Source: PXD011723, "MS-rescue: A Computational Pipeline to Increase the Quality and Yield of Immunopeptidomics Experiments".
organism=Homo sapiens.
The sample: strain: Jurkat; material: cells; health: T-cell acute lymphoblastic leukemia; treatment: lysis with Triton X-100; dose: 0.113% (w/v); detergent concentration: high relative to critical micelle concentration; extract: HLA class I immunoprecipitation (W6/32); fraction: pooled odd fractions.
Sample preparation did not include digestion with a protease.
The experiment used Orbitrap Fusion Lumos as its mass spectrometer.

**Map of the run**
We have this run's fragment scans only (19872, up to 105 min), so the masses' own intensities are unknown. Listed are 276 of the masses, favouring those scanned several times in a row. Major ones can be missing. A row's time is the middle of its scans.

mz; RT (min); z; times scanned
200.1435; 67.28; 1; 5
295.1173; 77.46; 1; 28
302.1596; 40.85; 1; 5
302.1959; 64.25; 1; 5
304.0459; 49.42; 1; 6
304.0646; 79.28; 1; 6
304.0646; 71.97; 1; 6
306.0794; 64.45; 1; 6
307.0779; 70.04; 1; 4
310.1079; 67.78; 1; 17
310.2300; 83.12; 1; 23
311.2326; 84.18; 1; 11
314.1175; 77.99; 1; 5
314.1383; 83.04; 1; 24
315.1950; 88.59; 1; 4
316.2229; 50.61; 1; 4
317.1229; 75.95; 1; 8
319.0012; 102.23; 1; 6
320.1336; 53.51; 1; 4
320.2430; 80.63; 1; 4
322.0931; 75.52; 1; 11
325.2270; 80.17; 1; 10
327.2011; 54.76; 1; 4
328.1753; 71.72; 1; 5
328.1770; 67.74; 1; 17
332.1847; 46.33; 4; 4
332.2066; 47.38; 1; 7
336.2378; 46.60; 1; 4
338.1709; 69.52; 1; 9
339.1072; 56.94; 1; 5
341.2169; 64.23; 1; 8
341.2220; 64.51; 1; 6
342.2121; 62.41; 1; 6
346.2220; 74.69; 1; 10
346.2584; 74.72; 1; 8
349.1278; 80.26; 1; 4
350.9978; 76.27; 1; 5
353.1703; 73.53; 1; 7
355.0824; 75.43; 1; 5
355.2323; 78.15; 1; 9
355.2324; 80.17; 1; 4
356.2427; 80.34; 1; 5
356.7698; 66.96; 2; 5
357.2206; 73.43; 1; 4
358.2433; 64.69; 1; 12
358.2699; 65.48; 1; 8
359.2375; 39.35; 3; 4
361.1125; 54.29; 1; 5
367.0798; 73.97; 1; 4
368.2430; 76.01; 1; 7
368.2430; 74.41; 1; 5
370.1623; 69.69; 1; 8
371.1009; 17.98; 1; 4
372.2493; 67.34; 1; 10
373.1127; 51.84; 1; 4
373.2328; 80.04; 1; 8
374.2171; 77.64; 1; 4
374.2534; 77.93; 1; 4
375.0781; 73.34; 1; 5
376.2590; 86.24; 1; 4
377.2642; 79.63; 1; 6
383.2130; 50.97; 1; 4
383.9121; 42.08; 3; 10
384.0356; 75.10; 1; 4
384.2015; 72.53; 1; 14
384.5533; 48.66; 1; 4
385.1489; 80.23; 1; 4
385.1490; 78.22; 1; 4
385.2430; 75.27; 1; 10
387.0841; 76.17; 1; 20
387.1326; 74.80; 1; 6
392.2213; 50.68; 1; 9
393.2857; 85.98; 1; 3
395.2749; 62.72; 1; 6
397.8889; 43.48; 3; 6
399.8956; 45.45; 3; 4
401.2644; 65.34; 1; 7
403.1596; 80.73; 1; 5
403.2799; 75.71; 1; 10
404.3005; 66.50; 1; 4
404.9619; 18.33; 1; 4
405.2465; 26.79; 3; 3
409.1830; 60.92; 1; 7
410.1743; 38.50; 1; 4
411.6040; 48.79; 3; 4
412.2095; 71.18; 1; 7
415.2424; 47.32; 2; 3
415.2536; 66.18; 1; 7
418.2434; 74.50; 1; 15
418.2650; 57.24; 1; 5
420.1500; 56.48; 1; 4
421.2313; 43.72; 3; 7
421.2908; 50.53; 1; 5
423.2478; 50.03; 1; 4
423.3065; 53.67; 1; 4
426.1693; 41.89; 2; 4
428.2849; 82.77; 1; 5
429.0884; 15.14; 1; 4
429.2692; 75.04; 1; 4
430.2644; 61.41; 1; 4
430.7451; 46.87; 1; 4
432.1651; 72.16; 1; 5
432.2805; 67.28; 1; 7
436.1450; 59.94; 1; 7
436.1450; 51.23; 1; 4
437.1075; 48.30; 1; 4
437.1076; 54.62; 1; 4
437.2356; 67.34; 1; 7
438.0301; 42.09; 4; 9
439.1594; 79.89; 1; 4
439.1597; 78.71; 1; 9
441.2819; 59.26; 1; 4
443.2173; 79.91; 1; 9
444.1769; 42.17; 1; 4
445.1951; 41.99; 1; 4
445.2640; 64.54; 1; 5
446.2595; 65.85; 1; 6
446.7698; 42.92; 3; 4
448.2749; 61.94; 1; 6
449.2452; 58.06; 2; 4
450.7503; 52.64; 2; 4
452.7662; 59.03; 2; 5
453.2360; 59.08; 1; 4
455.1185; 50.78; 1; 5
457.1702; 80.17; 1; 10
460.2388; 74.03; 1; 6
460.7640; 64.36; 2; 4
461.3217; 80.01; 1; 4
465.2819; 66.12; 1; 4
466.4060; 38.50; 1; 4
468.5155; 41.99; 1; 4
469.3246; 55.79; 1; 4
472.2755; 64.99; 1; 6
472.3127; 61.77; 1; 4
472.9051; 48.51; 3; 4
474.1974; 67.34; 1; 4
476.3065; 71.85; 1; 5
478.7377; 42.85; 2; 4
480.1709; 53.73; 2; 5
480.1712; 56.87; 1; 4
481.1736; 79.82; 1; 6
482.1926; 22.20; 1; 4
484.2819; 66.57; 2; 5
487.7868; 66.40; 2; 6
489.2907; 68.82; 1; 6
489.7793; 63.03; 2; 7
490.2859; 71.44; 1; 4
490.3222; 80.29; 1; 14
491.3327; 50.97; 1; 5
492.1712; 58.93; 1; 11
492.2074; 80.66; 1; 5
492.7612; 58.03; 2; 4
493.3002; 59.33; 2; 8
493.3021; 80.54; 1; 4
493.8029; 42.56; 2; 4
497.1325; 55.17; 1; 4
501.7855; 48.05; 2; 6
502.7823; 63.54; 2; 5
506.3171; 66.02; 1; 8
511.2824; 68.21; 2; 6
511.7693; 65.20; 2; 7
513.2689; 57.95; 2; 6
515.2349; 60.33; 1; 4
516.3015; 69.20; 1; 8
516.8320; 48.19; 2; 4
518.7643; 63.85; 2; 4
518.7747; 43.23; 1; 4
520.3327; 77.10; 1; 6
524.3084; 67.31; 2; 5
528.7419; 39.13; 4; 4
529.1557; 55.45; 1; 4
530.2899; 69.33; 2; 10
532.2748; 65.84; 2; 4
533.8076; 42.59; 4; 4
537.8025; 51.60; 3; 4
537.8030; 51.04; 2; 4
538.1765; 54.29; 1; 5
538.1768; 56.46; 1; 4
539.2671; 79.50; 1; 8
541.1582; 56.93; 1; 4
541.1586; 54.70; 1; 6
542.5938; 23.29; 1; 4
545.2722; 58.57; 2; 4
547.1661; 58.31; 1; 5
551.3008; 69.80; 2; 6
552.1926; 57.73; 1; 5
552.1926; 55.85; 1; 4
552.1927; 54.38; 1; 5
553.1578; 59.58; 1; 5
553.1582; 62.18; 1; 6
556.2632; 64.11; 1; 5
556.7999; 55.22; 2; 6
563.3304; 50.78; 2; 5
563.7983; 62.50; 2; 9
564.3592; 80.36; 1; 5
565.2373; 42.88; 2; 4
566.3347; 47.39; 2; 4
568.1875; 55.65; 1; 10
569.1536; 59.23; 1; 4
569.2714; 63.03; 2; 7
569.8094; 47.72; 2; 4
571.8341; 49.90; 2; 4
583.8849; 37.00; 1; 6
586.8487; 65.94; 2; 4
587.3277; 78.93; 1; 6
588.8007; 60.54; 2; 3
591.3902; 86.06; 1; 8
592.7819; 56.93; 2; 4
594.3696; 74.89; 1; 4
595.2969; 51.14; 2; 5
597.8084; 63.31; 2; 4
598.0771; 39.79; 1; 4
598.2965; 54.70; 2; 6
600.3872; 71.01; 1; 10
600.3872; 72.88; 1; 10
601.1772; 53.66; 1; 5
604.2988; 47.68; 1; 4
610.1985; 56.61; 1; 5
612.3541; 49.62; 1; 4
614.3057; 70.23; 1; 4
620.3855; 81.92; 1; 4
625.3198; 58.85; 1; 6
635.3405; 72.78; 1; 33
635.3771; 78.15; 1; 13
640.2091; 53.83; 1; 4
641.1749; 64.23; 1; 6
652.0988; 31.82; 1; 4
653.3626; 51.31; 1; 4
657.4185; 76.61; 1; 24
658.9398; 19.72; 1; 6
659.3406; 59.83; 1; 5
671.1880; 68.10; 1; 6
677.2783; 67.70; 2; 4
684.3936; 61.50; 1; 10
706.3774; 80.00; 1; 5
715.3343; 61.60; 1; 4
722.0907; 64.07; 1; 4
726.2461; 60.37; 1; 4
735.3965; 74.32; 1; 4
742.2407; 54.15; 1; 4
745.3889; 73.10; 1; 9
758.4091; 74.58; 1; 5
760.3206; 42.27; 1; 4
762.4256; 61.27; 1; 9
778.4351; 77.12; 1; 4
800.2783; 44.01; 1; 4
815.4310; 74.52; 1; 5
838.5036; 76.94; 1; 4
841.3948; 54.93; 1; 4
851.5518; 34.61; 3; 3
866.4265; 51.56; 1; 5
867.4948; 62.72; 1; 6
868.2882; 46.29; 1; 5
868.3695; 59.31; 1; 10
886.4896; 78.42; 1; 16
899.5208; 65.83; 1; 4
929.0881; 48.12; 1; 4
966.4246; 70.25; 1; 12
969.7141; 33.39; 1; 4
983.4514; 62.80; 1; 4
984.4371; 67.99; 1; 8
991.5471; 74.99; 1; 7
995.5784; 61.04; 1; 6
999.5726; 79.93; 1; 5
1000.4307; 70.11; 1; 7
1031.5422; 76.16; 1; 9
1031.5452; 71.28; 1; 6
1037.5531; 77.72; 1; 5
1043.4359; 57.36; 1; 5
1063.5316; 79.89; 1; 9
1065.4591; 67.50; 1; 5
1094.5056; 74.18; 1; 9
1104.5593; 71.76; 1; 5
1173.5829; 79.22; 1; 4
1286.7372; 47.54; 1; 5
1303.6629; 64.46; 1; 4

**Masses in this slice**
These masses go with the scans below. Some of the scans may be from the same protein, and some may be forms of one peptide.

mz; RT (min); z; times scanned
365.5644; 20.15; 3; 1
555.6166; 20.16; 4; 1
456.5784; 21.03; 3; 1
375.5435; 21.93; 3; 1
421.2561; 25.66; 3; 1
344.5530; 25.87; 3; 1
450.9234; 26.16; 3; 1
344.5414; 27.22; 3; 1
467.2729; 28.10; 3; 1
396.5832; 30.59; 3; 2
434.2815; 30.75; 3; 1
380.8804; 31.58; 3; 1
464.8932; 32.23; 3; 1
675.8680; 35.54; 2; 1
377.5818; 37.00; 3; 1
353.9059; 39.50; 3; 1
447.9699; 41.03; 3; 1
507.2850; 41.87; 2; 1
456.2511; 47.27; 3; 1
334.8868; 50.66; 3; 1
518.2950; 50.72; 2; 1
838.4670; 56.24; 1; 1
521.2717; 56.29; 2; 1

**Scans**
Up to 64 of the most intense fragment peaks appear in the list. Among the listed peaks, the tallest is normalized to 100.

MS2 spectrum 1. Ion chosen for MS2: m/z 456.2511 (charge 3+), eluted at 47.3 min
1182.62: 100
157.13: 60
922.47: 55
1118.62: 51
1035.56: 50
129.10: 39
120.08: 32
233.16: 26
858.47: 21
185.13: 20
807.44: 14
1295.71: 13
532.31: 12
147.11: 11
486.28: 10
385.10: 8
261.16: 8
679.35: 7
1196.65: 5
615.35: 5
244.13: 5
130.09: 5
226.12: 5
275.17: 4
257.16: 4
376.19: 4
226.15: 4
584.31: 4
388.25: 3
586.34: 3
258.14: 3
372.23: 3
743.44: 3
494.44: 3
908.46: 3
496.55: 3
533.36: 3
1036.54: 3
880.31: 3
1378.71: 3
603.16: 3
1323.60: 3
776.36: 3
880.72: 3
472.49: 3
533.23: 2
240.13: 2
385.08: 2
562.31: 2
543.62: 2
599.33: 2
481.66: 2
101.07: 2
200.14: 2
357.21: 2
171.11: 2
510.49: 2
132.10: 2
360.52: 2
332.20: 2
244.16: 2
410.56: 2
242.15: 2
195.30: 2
Fragment assignments:
147.11: y1
275.17: y2
388.25: y3
532.31: y5
679.35: y6
807.44: y7
922.47: y8
1035.56: y9
1182.62: y10
1295.71: y11
185.13: b2
332.20: b3
129.10: y1-H2O
130.09: y1-NH3
257.16: y2-H2O
258.14: y2-NH3
615.35: y6-CH4SO
743.44: y7-CH4SO
858.47: y8-CH4SO
1118.62: y10-CH4SO
157.13: a2
233.16: LF-CO internal
242.15: LQ internal
244.13: DK internal
261.16: LF internal
357.21: LDK internal
376.19: FLD internal
101.07: immonium Q
120.08: immonium F
Best hit: ALFLDKM(+15.99)GSLQK, 0.99

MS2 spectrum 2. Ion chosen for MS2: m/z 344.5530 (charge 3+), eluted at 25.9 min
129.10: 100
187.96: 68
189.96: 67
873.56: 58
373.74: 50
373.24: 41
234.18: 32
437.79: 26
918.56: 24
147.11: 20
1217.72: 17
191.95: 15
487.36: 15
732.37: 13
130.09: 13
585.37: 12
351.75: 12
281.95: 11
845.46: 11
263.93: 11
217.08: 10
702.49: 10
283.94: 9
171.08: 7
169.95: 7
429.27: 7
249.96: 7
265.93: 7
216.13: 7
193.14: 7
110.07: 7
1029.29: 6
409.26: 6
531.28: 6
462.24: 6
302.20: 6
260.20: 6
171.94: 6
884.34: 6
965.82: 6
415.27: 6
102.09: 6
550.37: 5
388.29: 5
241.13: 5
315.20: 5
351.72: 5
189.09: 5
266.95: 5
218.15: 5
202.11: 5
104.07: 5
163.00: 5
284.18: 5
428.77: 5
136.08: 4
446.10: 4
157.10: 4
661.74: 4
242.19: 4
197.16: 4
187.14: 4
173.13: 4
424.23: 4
Fragment assignments:
147.11: y1
260.20: y2
388.29: y3
487.36: y4
702.49: y6
351.75: y6++
409.26: y7++
918.56: y8
129.10: y1-H2O
130.09: y1-NH3
242.19: y2-H2O
187.14: a2
Best hit: ITDSKVKLK, 0.90

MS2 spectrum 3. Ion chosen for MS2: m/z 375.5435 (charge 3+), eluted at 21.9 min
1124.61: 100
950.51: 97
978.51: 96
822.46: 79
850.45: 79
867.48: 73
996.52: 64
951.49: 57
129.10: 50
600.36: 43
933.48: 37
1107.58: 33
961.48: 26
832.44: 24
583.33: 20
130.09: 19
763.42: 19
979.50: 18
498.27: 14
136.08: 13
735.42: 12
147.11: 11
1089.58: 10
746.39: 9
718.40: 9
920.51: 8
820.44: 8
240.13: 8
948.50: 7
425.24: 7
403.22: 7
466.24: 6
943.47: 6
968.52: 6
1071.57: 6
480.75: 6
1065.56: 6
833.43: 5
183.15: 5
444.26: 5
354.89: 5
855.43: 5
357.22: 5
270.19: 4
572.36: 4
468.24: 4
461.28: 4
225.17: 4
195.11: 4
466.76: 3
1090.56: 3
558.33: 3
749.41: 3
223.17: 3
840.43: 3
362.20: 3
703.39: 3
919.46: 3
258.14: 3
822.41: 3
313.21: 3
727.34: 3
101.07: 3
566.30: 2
Fragment assignments:
147.11: y1
362.20: y3
855.43: y7
968.52: y8
270.19: b2
357.22: b3
444.26: b4
600.36: b5
763.42: b6
850.45: b7
978.51: b8
129.10: y1-H2O
130.09: y1-NH3
258.14: y2-NH3
950.51: y8-H2O
951.49: y8-NH3
583.33: b5-NH3
746.39: b6-NH3
832.44: b7-H2O
833.43: b7-NH3
961.48: b8-NH3
480.75: b8-H2O++
572.36: a5
735.42: a6
822.46: a7
1124.61: prec
101.07: immonium Q
136.08: immonium Y
Best hit: RLSSRYSQK, 0.99

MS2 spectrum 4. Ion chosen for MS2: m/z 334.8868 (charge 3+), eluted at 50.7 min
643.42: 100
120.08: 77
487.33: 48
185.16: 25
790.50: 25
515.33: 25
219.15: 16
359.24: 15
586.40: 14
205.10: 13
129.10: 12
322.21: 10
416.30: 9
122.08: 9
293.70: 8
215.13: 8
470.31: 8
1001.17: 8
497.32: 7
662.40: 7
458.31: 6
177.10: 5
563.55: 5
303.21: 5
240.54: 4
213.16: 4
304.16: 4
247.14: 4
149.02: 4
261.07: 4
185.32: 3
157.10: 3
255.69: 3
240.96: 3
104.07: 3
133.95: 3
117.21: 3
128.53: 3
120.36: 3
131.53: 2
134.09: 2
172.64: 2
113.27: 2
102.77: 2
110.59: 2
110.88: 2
Fragment assignments:
303.21: y2
416.30: y3
487.33: y4
586.40: y5
293.70: y5++
643.42: y6
322.21: y6++
790.50: y7
213.16: b2
129.10: y1-H2O
470.31: y4-NH3
185.16: a2
157.10: GV internal
177.10: FG-CO internal
205.10: FG internal
219.15: VF-CO internal
247.14: VF internal
304.16: VFG internal
120.08: immonium F
Best hit: IVFGVALRK, 0.99

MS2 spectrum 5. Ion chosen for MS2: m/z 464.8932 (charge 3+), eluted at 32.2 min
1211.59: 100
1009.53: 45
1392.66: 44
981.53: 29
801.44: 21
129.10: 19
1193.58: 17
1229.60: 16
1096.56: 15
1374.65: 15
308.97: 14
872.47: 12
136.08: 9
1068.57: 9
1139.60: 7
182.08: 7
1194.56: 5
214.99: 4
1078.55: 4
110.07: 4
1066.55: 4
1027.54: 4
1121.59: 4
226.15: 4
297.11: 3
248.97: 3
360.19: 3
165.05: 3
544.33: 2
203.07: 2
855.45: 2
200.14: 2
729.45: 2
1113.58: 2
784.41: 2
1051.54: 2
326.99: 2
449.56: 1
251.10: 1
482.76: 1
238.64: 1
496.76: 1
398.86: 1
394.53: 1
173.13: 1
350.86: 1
Fragment assignments:
182.08: y1
297.11: y2
1229.60: y10
238.64: b3++
801.44: b6
872.47: b7
1009.53: b8
1096.56: b9
1211.59: b10
784.41: b6-NH3
855.45: b7-NH3
496.76: b8-NH3++
1078.55: b9-H2O
1193.58: b10-H2O
1194.56: b10-NH3
981.53: a8
1068.57: a9
1392.66: prec
203.07: SD internal
110.07: immonium H
136.08: immonium Y
Best hit: YRRLPDAHSDY, 0.99

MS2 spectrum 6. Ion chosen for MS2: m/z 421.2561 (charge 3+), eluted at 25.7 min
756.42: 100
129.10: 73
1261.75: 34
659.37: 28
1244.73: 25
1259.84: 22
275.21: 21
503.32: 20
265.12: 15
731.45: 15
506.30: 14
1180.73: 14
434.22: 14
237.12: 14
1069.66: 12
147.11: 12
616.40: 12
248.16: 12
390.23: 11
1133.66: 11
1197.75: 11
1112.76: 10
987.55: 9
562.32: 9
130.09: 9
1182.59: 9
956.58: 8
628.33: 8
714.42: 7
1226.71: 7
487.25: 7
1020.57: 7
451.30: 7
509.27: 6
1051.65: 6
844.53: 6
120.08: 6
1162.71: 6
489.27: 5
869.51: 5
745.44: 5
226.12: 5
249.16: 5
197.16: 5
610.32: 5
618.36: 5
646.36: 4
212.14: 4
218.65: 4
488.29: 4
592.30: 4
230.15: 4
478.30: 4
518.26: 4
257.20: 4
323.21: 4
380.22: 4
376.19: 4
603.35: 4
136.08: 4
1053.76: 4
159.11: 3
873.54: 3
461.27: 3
Fragment assignments:
147.11: y1
275.21: y2
390.23: y3
503.32: y4
616.40: y5
745.44: y6
873.54: y7
1020.57: y8
1133.66: y9
646.36: b5
380.22: b6++
987.55: b8
129.10: y1-H2O
130.09: y1-NH3
257.20: y2-H2O
956.58: y8-CH4SO
1069.66: y9-CH4SO
1051.65: b9-CH4SO
618.36: a5
1261.75: prec
Best hit: KLM(+15.99)KEILDKK, 0.99
Another precursor seems to contribute: KTYIPPKGETK [z=3] - b2 230.15, y2 248.16, y4 434.22, b4 506.30, y5 562.32, b5 603.35, y6 659.37, y7 756.42, y8 869.51

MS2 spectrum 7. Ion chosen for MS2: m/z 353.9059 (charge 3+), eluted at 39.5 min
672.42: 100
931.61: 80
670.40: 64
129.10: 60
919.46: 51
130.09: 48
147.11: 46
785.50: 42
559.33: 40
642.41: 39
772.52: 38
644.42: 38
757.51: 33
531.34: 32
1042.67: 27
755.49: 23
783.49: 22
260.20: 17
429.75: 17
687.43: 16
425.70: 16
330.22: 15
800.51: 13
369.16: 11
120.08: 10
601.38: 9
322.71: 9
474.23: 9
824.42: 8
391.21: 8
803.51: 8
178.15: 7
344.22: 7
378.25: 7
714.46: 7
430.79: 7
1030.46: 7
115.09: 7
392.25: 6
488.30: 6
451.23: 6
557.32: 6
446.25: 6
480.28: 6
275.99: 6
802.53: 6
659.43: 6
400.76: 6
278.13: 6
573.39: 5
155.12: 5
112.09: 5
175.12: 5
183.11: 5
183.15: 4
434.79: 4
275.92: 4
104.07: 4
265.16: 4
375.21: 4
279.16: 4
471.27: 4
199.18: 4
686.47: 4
Fragment assignments:
147.11: y1
260.20: y2
430.79: y7++
931.61: y8
687.43: b6
344.22: b6++
800.51: b7
400.76: b7++
129.10: y1-H2O
130.09: y1-NH3
183.11: b2-NH3
557.32: b5-NH3
279.16: b5-NH3++
670.40: b6-NH3
783.49: b7-NH3
392.25: b7-NH3++
659.43: a6
772.52: a7
375.21: AFR internal
446.25: AFRA internal
488.30: FRAL internal
112.09: immonium R-NH3
120.08: immonium F
Best hit: KAFRALLLK, 0.99

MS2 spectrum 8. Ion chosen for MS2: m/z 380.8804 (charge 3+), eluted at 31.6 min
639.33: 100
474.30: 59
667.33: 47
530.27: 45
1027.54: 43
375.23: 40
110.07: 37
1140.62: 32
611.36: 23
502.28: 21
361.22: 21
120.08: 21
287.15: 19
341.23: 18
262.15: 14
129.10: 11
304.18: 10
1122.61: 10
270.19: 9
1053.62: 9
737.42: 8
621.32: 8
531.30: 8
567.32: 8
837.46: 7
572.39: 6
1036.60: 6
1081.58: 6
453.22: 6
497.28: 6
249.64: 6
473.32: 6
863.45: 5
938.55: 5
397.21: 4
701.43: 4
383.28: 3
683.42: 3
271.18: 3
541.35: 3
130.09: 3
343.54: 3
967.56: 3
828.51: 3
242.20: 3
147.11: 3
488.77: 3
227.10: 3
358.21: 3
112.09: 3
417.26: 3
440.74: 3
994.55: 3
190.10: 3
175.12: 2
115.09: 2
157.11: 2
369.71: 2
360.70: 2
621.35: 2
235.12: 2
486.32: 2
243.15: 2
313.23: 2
Fragment assignments:
375.23: y3
474.30: y4
611.36: y5
837.46: y7
497.28: y8++
304.18: b2
530.27: b4
667.33: b5
270.19: y2-H2O
271.18: y2-NH3
358.21: y3-NH3
488.77: y8-NH3++
287.15: b2-NH3
502.28: a4
639.33: a5
1140.62: prec
227.10: PE internal
110.07: immonium H
112.09: immonium R-NH3
120.08: immonium F
Best hit: FRPEHVSRL, 0.99

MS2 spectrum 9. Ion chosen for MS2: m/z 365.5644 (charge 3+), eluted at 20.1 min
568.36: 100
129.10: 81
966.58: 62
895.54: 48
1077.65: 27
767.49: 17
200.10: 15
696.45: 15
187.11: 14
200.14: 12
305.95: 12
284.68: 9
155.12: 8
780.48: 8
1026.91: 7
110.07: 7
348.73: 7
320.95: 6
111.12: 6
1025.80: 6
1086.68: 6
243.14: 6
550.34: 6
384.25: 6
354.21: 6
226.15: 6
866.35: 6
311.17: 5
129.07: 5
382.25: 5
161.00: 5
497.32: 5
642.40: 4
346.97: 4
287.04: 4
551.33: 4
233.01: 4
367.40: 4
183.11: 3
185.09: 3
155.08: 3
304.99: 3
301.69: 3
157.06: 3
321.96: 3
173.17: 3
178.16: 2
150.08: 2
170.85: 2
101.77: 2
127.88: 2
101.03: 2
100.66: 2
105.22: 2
Fragment assignments:
187.11: y2
568.36: y5
284.68: y5++
696.45: y6
348.73: y6++
767.49: y7
384.25: y7++
895.54: y9
966.58: y10
200.14: b2
780.48: b8
551.33: y5-NH3
183.11: b2-NH3
311.17: b4-NH3
129.07: AG internal
200.10: AGA internal
226.15: KP internal
382.25: KPR internal
Best hit: KAGAAKPRKPA, 0.99

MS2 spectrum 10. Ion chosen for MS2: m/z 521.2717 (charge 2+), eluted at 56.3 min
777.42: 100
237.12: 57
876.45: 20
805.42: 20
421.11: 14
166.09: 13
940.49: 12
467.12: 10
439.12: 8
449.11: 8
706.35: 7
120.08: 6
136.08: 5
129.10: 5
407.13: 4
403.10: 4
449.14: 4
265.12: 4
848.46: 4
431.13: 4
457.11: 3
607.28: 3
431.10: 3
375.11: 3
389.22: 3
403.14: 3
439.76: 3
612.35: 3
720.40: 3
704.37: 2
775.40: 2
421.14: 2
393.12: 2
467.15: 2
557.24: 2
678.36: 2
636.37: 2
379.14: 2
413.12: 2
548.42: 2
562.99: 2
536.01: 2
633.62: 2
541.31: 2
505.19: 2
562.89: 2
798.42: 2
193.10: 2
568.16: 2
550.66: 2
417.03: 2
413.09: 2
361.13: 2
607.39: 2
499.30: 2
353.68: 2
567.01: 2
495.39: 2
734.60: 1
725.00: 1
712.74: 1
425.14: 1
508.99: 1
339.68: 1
Fragment assignments:
166.09: y1
237.12: y2
720.40: y6
777.42: y7
389.22: y7++
940.49: y8
265.12: b2
607.28: b5
706.35: b6
353.68: b6++
805.42: b7
876.45: b8
678.36: a6
848.46: a8
120.08: immonium F
136.08: immonium Y
Best hit: TYGERVVAF, 0.99

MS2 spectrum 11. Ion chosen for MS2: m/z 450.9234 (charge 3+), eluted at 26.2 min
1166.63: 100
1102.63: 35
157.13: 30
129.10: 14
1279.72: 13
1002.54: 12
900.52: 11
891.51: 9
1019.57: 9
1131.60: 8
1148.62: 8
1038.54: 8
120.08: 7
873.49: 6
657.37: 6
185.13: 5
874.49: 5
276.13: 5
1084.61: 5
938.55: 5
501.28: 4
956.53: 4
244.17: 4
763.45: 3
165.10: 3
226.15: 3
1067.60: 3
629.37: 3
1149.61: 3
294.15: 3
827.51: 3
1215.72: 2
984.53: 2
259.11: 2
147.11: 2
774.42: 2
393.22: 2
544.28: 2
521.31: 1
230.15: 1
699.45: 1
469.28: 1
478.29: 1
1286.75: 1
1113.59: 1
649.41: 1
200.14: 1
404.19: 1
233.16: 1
Fragment assignments:
147.11: y1
294.15: y2
393.22: y3
521.31: y4
649.41: y5
763.45: y6
891.51: y7
1019.57: y8
1166.63: y9
1279.72: y10
185.13: b2
129.10: y1-H2O
230.15: y2-CH4SO
699.45: y6-CH4SO
827.51: y7-CH4SO
874.49: y7-NH3
1002.54: y8-NH3
1102.63: y9-CH4SO
1149.61: y9-NH3
1215.72: y10-CH4SO
157.13: a2
276.13: FQ internal
404.19: FQQ internal
120.08: immonium F
Best hit: AIFQQNKKVM(+15.99)K, 0.99

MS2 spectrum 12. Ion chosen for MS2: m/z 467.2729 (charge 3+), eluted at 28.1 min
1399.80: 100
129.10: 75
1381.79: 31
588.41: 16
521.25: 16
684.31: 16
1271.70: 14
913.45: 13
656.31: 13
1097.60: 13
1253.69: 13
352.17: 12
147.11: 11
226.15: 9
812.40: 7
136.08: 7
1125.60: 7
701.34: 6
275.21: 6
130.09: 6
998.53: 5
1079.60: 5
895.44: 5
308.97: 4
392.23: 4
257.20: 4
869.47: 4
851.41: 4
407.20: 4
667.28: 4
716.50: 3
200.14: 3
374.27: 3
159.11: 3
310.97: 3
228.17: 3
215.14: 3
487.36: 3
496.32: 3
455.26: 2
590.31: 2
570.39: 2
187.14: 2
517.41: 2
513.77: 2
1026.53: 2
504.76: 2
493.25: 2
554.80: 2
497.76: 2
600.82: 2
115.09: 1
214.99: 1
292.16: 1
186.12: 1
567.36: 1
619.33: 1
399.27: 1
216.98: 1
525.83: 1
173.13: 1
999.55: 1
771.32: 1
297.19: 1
Fragment assignments:
147.11: y1
275.21: y2
374.27: y3
487.36: y4
588.41: y5
716.50: y6
407.20: b3
521.25: b4
684.31: b5
812.40: b6
913.45: b7
1026.53: b8
513.77: b8++
1125.60: b9
1253.69: b10
129.10: y1-H2O
130.09: y1-NH3
257.20: y2-H2O
570.39: y5-H2O
667.28: b5-NH3
895.44: b7-H2O
504.76: b8-H2O++
493.25: a4
656.31: a5
998.53: a8
1097.60: a9
1399.80: prec
136.08: immonium Y
Best hit: RSYNYKTIVKK, 0.99

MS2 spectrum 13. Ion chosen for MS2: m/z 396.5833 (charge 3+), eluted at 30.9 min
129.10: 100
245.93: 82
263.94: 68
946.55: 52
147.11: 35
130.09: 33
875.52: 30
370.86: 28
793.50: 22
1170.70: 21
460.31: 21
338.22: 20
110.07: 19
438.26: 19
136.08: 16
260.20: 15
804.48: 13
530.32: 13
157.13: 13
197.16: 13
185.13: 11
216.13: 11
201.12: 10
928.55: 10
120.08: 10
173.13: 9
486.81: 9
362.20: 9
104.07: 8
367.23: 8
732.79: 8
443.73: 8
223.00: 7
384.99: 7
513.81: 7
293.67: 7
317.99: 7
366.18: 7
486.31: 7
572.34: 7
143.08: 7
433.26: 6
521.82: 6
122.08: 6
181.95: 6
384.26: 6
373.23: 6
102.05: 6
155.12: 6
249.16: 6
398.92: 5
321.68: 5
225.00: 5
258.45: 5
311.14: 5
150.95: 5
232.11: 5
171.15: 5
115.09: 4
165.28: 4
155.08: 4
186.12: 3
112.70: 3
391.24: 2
Fragment assignments:
147.11: y1
260.20: y2
460.31: y4
338.22: y6++
804.48: y7
875.52: y8
438.26: y8++
946.55: y9
530.32: y10++
384.26: b4
129.10: y1-H2O
130.09: y1-NH3
367.23: b4-NH3
102.05: immonium E
Best hit: KLAAESKSLLK, 0.99

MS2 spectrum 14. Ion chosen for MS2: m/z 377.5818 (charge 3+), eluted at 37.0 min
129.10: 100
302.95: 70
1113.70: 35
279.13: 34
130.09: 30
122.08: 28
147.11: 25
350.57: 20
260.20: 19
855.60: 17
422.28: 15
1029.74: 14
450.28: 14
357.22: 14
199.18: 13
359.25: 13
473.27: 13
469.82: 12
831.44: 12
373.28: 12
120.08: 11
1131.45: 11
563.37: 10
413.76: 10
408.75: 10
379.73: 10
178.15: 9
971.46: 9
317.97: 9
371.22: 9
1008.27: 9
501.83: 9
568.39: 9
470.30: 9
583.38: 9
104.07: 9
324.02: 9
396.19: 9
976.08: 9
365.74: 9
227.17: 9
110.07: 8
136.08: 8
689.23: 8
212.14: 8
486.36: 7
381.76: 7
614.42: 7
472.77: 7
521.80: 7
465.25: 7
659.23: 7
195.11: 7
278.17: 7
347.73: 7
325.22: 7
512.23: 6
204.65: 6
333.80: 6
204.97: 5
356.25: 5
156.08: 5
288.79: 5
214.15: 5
Fragment assignments:
147.11: y1
260.20: y2
373.28: y3
486.36: y4
614.42: y5
855.60: y7
501.83: y8++
379.73: b6++
129.10: y1-H2O
130.09: y1-NH3
469.82: y8-CH4SO++
212.14: b2-CH4SO
371.22: b6-NH3++
356.25: prec-CH4SO+++
Best hit: KM(+15.99)KLQLILK, 0.99

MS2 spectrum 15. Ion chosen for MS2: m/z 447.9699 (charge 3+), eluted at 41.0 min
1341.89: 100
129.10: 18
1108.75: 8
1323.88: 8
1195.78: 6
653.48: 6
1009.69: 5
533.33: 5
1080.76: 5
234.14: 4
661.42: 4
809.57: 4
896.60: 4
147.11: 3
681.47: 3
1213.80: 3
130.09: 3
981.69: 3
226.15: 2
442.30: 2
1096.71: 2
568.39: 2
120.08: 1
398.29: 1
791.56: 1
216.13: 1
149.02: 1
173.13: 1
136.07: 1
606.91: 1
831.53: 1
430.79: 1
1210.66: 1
Fragment assignments:
147.11: y1
234.14: y2
533.33: y5
661.42: y6
831.53: y8
398.29: b3
568.39: b5
681.47: b6
809.57: b7
896.60: b8
1009.69: b9
1108.75: b10
1195.78: b11
129.10: y1-H2O
130.09: y1-NH3
216.13: y2-H2O
791.56: b7-H2O
653.48: a6
981.69: a9
1080.76: a10
1341.89: prec
442.30: LKSL internal
Best hit: RIKLGLKSLVSK, 0.80; RIKLGIKSLVSK, 0.20

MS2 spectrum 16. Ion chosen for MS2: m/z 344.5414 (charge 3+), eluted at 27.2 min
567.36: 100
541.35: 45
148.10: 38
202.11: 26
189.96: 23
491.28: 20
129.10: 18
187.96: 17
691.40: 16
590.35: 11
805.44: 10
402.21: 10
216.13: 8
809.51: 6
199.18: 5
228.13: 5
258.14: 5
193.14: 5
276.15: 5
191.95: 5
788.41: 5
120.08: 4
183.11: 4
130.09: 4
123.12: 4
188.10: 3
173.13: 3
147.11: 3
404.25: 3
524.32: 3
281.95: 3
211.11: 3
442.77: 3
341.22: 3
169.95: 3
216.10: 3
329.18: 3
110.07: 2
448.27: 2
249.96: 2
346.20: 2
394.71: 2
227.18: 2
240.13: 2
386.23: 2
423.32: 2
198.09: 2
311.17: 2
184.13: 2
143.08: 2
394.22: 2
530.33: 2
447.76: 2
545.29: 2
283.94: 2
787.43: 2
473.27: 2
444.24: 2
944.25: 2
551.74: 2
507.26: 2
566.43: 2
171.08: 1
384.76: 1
Fragment assignments:
147.11: y1
276.15: y2
404.25: y3
491.28: y4
590.35: y5
691.40: y6
346.20: y6++
805.44: y7
227.18: b2
341.22: b3
129.10: y1-H2O
130.09: y1-NH3
258.14: y2-H2O
386.23: y3-H2O
473.27: y4-H2O
787.43: y7-H2O
788.41: y7-NH3
394.22: y7-H2O++
394.71: y7-NH3++
199.18: a2
311.17: LNT-H2O internal
329.18: LNT internal
444.24: VSKE internal
Best hit: ILNTVSKEK, 0.99

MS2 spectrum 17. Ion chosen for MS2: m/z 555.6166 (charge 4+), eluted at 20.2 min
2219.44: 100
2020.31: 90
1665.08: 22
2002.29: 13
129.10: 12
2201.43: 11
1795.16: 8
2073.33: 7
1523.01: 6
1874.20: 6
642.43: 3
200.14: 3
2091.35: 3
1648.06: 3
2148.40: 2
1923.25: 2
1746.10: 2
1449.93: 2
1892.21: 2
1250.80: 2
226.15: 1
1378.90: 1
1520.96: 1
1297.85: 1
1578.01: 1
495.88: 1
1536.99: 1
Fragment assignments:
642.43: y6
1523.01: y14
1795.16: y17
1923.25: y18
2020.31: y19
2148.40: y20
200.14: b2
1250.80: b12
1449.93: b14
1578.01: b15
2073.33: b20
129.10: y1-H2O
2002.29: y19-H2O
2219.44: prec
226.15: KP internal
Best hit: AKPKSGKPKVTKAKKAAPKKK, 0.99

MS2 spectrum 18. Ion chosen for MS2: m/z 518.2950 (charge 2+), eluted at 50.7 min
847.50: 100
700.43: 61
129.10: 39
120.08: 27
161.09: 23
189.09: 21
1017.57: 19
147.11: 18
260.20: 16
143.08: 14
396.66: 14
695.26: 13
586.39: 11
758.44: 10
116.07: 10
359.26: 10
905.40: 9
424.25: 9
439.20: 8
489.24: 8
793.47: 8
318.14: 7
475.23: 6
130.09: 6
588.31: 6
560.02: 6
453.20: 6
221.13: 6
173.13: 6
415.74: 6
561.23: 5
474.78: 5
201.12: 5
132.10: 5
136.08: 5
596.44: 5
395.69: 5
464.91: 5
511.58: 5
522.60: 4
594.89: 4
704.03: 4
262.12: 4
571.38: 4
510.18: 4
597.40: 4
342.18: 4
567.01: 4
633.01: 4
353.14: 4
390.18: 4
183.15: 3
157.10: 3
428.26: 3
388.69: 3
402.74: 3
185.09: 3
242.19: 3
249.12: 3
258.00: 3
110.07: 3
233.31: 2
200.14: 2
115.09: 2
Fragment assignments:
147.11: y1
260.20: y2
359.26: y3
586.39: y5
700.43: y6
847.50: y7
424.25: y7++
474.78: y8++
189.09: b2
129.10: y1-H2O
130.09: y1-NH3
242.19: y2-H2O
415.74: y7-NH3++
318.14: b3-H2O
561.23: b5-NH3
161.09: a2
221.13: TF-CO internal
249.12: TF internal
262.12: FN internal
342.18: NQV internal
390.18: FNQ internal
489.24: FNQV internal
120.08: immonium F
Best hit: STFNQVVLK, 0.99

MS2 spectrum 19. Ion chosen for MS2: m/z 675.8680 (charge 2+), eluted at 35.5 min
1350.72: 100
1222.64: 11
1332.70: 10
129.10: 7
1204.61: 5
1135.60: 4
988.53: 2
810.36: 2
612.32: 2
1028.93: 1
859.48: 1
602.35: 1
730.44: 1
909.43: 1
Fragment assignments:
602.35: y5
730.44: y6
859.48: y7
988.53: y8
1135.60: y9
1222.64: y10
1204.61: b10
129.10: y1-H2O
1350.72: prec
Best hit: KSFEEKVENLK, 0.99

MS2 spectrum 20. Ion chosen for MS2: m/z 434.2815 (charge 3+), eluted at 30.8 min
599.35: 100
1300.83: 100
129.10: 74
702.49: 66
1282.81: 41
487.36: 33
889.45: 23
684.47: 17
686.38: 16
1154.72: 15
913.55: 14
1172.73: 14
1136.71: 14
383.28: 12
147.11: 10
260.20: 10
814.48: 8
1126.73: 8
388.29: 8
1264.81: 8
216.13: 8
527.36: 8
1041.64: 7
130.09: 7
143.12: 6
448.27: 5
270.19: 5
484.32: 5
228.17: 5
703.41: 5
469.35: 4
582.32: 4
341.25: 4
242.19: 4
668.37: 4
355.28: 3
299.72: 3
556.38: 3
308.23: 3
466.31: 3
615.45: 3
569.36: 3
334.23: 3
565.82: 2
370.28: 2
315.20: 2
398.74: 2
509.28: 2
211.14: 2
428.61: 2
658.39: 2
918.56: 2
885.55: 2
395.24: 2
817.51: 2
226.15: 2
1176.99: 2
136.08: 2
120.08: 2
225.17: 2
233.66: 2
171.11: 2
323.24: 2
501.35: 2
Compared with scan 2, this peptide measures about 269.19 Da heavier. Recurring here: that scan's y1, y2, y3, y4, y6 and y8.
Fragment assignments:
147.11: y1
260.20: y2
388.29: y3
487.36: y4
615.45: y5
308.23: y5++
702.49: y6
817.51: y7
918.56: y8
270.19: b2
383.28: b3
484.32: b4
599.35: b5
686.38: b6
814.48: b7
913.55: b8
1041.64: b9
1154.72: b10
129.10: y1-H2O
130.09: y1-NH3
242.19: y2-H2O
370.28: y3-H2O
469.35: y4-H2O
299.72: y5-NH3++
684.47: y6-H2O
466.31: b4-H2O
233.66: b4-H2O++
582.32: b5-NH3
668.37: b6-H2O
398.74: b7-H2O++
448.27: b8-H2O++
1136.71: b10-H2O
355.28: a3
658.39: a6
885.55: a8
1126.73: a10
428.61: prec-NH3+++
1300.83: prec
216.13: SK internal
228.17: KV internal
315.20: SKV internal
341.25: VKL internal
Best hit: RLITDSKVKLK, 0.99

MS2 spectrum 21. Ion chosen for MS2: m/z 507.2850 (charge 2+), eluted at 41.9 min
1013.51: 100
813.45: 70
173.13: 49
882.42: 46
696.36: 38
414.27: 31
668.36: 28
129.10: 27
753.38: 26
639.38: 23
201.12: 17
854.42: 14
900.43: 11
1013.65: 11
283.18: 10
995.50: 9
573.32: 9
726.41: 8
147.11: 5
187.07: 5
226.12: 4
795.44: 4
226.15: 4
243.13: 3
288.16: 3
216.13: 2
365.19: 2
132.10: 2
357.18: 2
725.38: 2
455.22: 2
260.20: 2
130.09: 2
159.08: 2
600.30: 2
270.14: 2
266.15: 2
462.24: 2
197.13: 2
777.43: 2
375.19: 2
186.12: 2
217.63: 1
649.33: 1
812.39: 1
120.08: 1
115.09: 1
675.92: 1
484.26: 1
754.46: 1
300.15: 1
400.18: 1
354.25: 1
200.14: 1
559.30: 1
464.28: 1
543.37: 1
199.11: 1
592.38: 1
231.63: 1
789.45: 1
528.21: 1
Fragment assignments:
132.10: y1
260.20: y2
414.27: y4
639.38: y6
726.41: y7
813.45: y8
201.12: b2
288.16: b3
375.19: b4
600.30: b6
795.44: y8-H2O
270.14: b3-H2O
357.18: b4-H2O
173.13: a2
283.18: PGK internal
400.18: SSPQ internal
Best hit: SISSPQPGKL, 0.99

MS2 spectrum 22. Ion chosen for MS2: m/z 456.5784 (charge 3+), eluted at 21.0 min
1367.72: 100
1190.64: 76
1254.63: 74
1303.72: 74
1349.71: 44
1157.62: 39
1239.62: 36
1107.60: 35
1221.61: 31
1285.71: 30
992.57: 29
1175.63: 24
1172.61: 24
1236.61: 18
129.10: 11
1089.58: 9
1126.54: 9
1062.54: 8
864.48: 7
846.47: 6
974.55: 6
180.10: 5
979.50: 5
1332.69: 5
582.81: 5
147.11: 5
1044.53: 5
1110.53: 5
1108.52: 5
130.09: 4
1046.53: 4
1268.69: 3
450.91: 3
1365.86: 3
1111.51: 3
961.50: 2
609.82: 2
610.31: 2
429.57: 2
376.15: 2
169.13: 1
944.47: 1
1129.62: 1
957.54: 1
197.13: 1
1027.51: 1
Fragment assignments:
147.11: y1
992.57: y8
1107.60: y9
1254.63: y10
376.15: b3
1221.61: b10
129.10: y1-H2O
130.09: y1-NH3
1190.64: y10-CH4SO
197.13: b2-CH4SO
1157.62: b10-CH4SO
450.91: prec-NH3+++
1367.72: prec
Best hit: IM(+15.99)DGNRRYAKK, 0.90

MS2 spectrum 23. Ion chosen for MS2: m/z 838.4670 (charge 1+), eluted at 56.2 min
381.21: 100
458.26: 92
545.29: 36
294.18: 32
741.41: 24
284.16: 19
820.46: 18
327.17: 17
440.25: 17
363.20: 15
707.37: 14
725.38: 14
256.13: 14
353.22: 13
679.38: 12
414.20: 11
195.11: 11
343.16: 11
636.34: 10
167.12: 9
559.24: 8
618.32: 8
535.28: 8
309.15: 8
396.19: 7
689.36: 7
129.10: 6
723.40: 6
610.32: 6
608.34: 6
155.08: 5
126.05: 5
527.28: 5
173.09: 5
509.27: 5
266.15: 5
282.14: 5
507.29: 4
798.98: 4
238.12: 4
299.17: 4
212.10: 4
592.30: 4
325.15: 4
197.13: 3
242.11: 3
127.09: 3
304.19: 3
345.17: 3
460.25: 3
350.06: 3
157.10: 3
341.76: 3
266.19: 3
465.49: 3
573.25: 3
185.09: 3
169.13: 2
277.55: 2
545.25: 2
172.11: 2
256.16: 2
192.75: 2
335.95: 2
Fragment assignments:
304.19: y3
458.26: y5
545.29: y6
741.41: y8
195.11: b2
294.18: b3
381.21: b4
535.28: b6
636.34: b7
707.37: b8
440.25: y5-H2O
527.28: y6-H2O
723.40: y8-H2O
363.20: b4-H2O
460.25: b5-H2O
618.32: b7-H2O
689.36: b8-H2O
167.12: a2
266.19: a3
353.22: a4
507.29: a6
608.34: a7
679.38: a8
820.46: prec-H2O
127.09: PG-CO internal
155.08: PG internal
157.10: SP-CO internal
169.13: PV-CO internal
173.09: TA internal
185.09: SP internal
197.13: PV internal
238.12: PGT-H2O internal
242.11: SPG internal
256.13: PGT internal
266.15: PVS-H2O internal
284.16: PVS internal
327.17: PGTA internal
343.16: SPGT internal
Best hit: PPVSPGTAL, 0.99

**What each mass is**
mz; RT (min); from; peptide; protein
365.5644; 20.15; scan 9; KAGAAKPRKPA; H1-3
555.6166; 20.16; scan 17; AKPKSGKPKVTKAKKAAPKKK; H1-3
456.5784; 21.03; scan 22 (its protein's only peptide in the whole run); IM(+15.99)DGNRRYAKK; DHDDS (rests on one peptide)
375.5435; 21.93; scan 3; RLSSRYSQK; FAM216A
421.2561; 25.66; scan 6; KLM(+15.99)KEILDKK; HSP90AB1 (or a close relative)
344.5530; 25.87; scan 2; ITDSKVKLK; ARIH1
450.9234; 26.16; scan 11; AIFQQNKKVM(+15.99)K; ZBED4
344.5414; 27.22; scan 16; ILNTVSKEK; CRYBG1
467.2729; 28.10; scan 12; RSYNYKTIVKK; ZNF770
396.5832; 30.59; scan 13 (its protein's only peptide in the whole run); KLAAESKSLLK; C2CD4C (rests on one peptide)
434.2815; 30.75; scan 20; RLITDSKVKLK; ARIH1
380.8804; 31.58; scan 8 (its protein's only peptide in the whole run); FRPEHVSRL; NLRC5 (rests on one peptide)
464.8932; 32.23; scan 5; YRRLPDAHSDY; RBM14
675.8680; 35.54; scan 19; KSFEEKVENLK; TPD52
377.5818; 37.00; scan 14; KM(+15.99)KLQLILK; EDRF1
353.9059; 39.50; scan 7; KAFRALLLK; ZNF770
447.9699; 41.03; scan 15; RIKLGLKSLVSK (I or L uncertain); H1-3 (or a close relative)
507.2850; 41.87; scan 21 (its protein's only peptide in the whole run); SISSPQPGKL; DBNL (rests on one peptide)
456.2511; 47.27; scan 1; ALFLDKM(+15.99)GSLQK; EDRF1
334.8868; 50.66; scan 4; IVFGVALRK; SLC1A5
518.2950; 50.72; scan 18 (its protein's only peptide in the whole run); STFNQVVLK; RPL18 (rests on one peptide)
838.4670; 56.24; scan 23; PPVSPGTAL; HMGA1
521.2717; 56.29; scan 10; TYGERVVAF; RRM2

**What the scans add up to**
- Scans 1 and 14: 2 peptides of Erythroid differentiation-related factor 1 (EDRF1, Q3B7T1). These scans cover residues 655-666 and 683-691 of its 1238 residues.
- Scans 2 and 20: 2 peptides of E3 ubiquitin-protein ligase ARIH1 (ARIH1, Q9Y4X5). These scans cover residues 247-257 of its 557 residues.
- Scans 7 and 12: 2 peptides of Zinc finger protein 770 (ZNF770, Q6IQ21). These scans cover residues 242-250 and 328-338 of its 691 residues.
- Scans 9, 15 and 17: 3 peptides of Histone H1.3 (H1-3, P16402). These scans cover residues 80-91, 123-133 and 201-221 of its 221 residues. 1 of the peptides could also come from a close relative.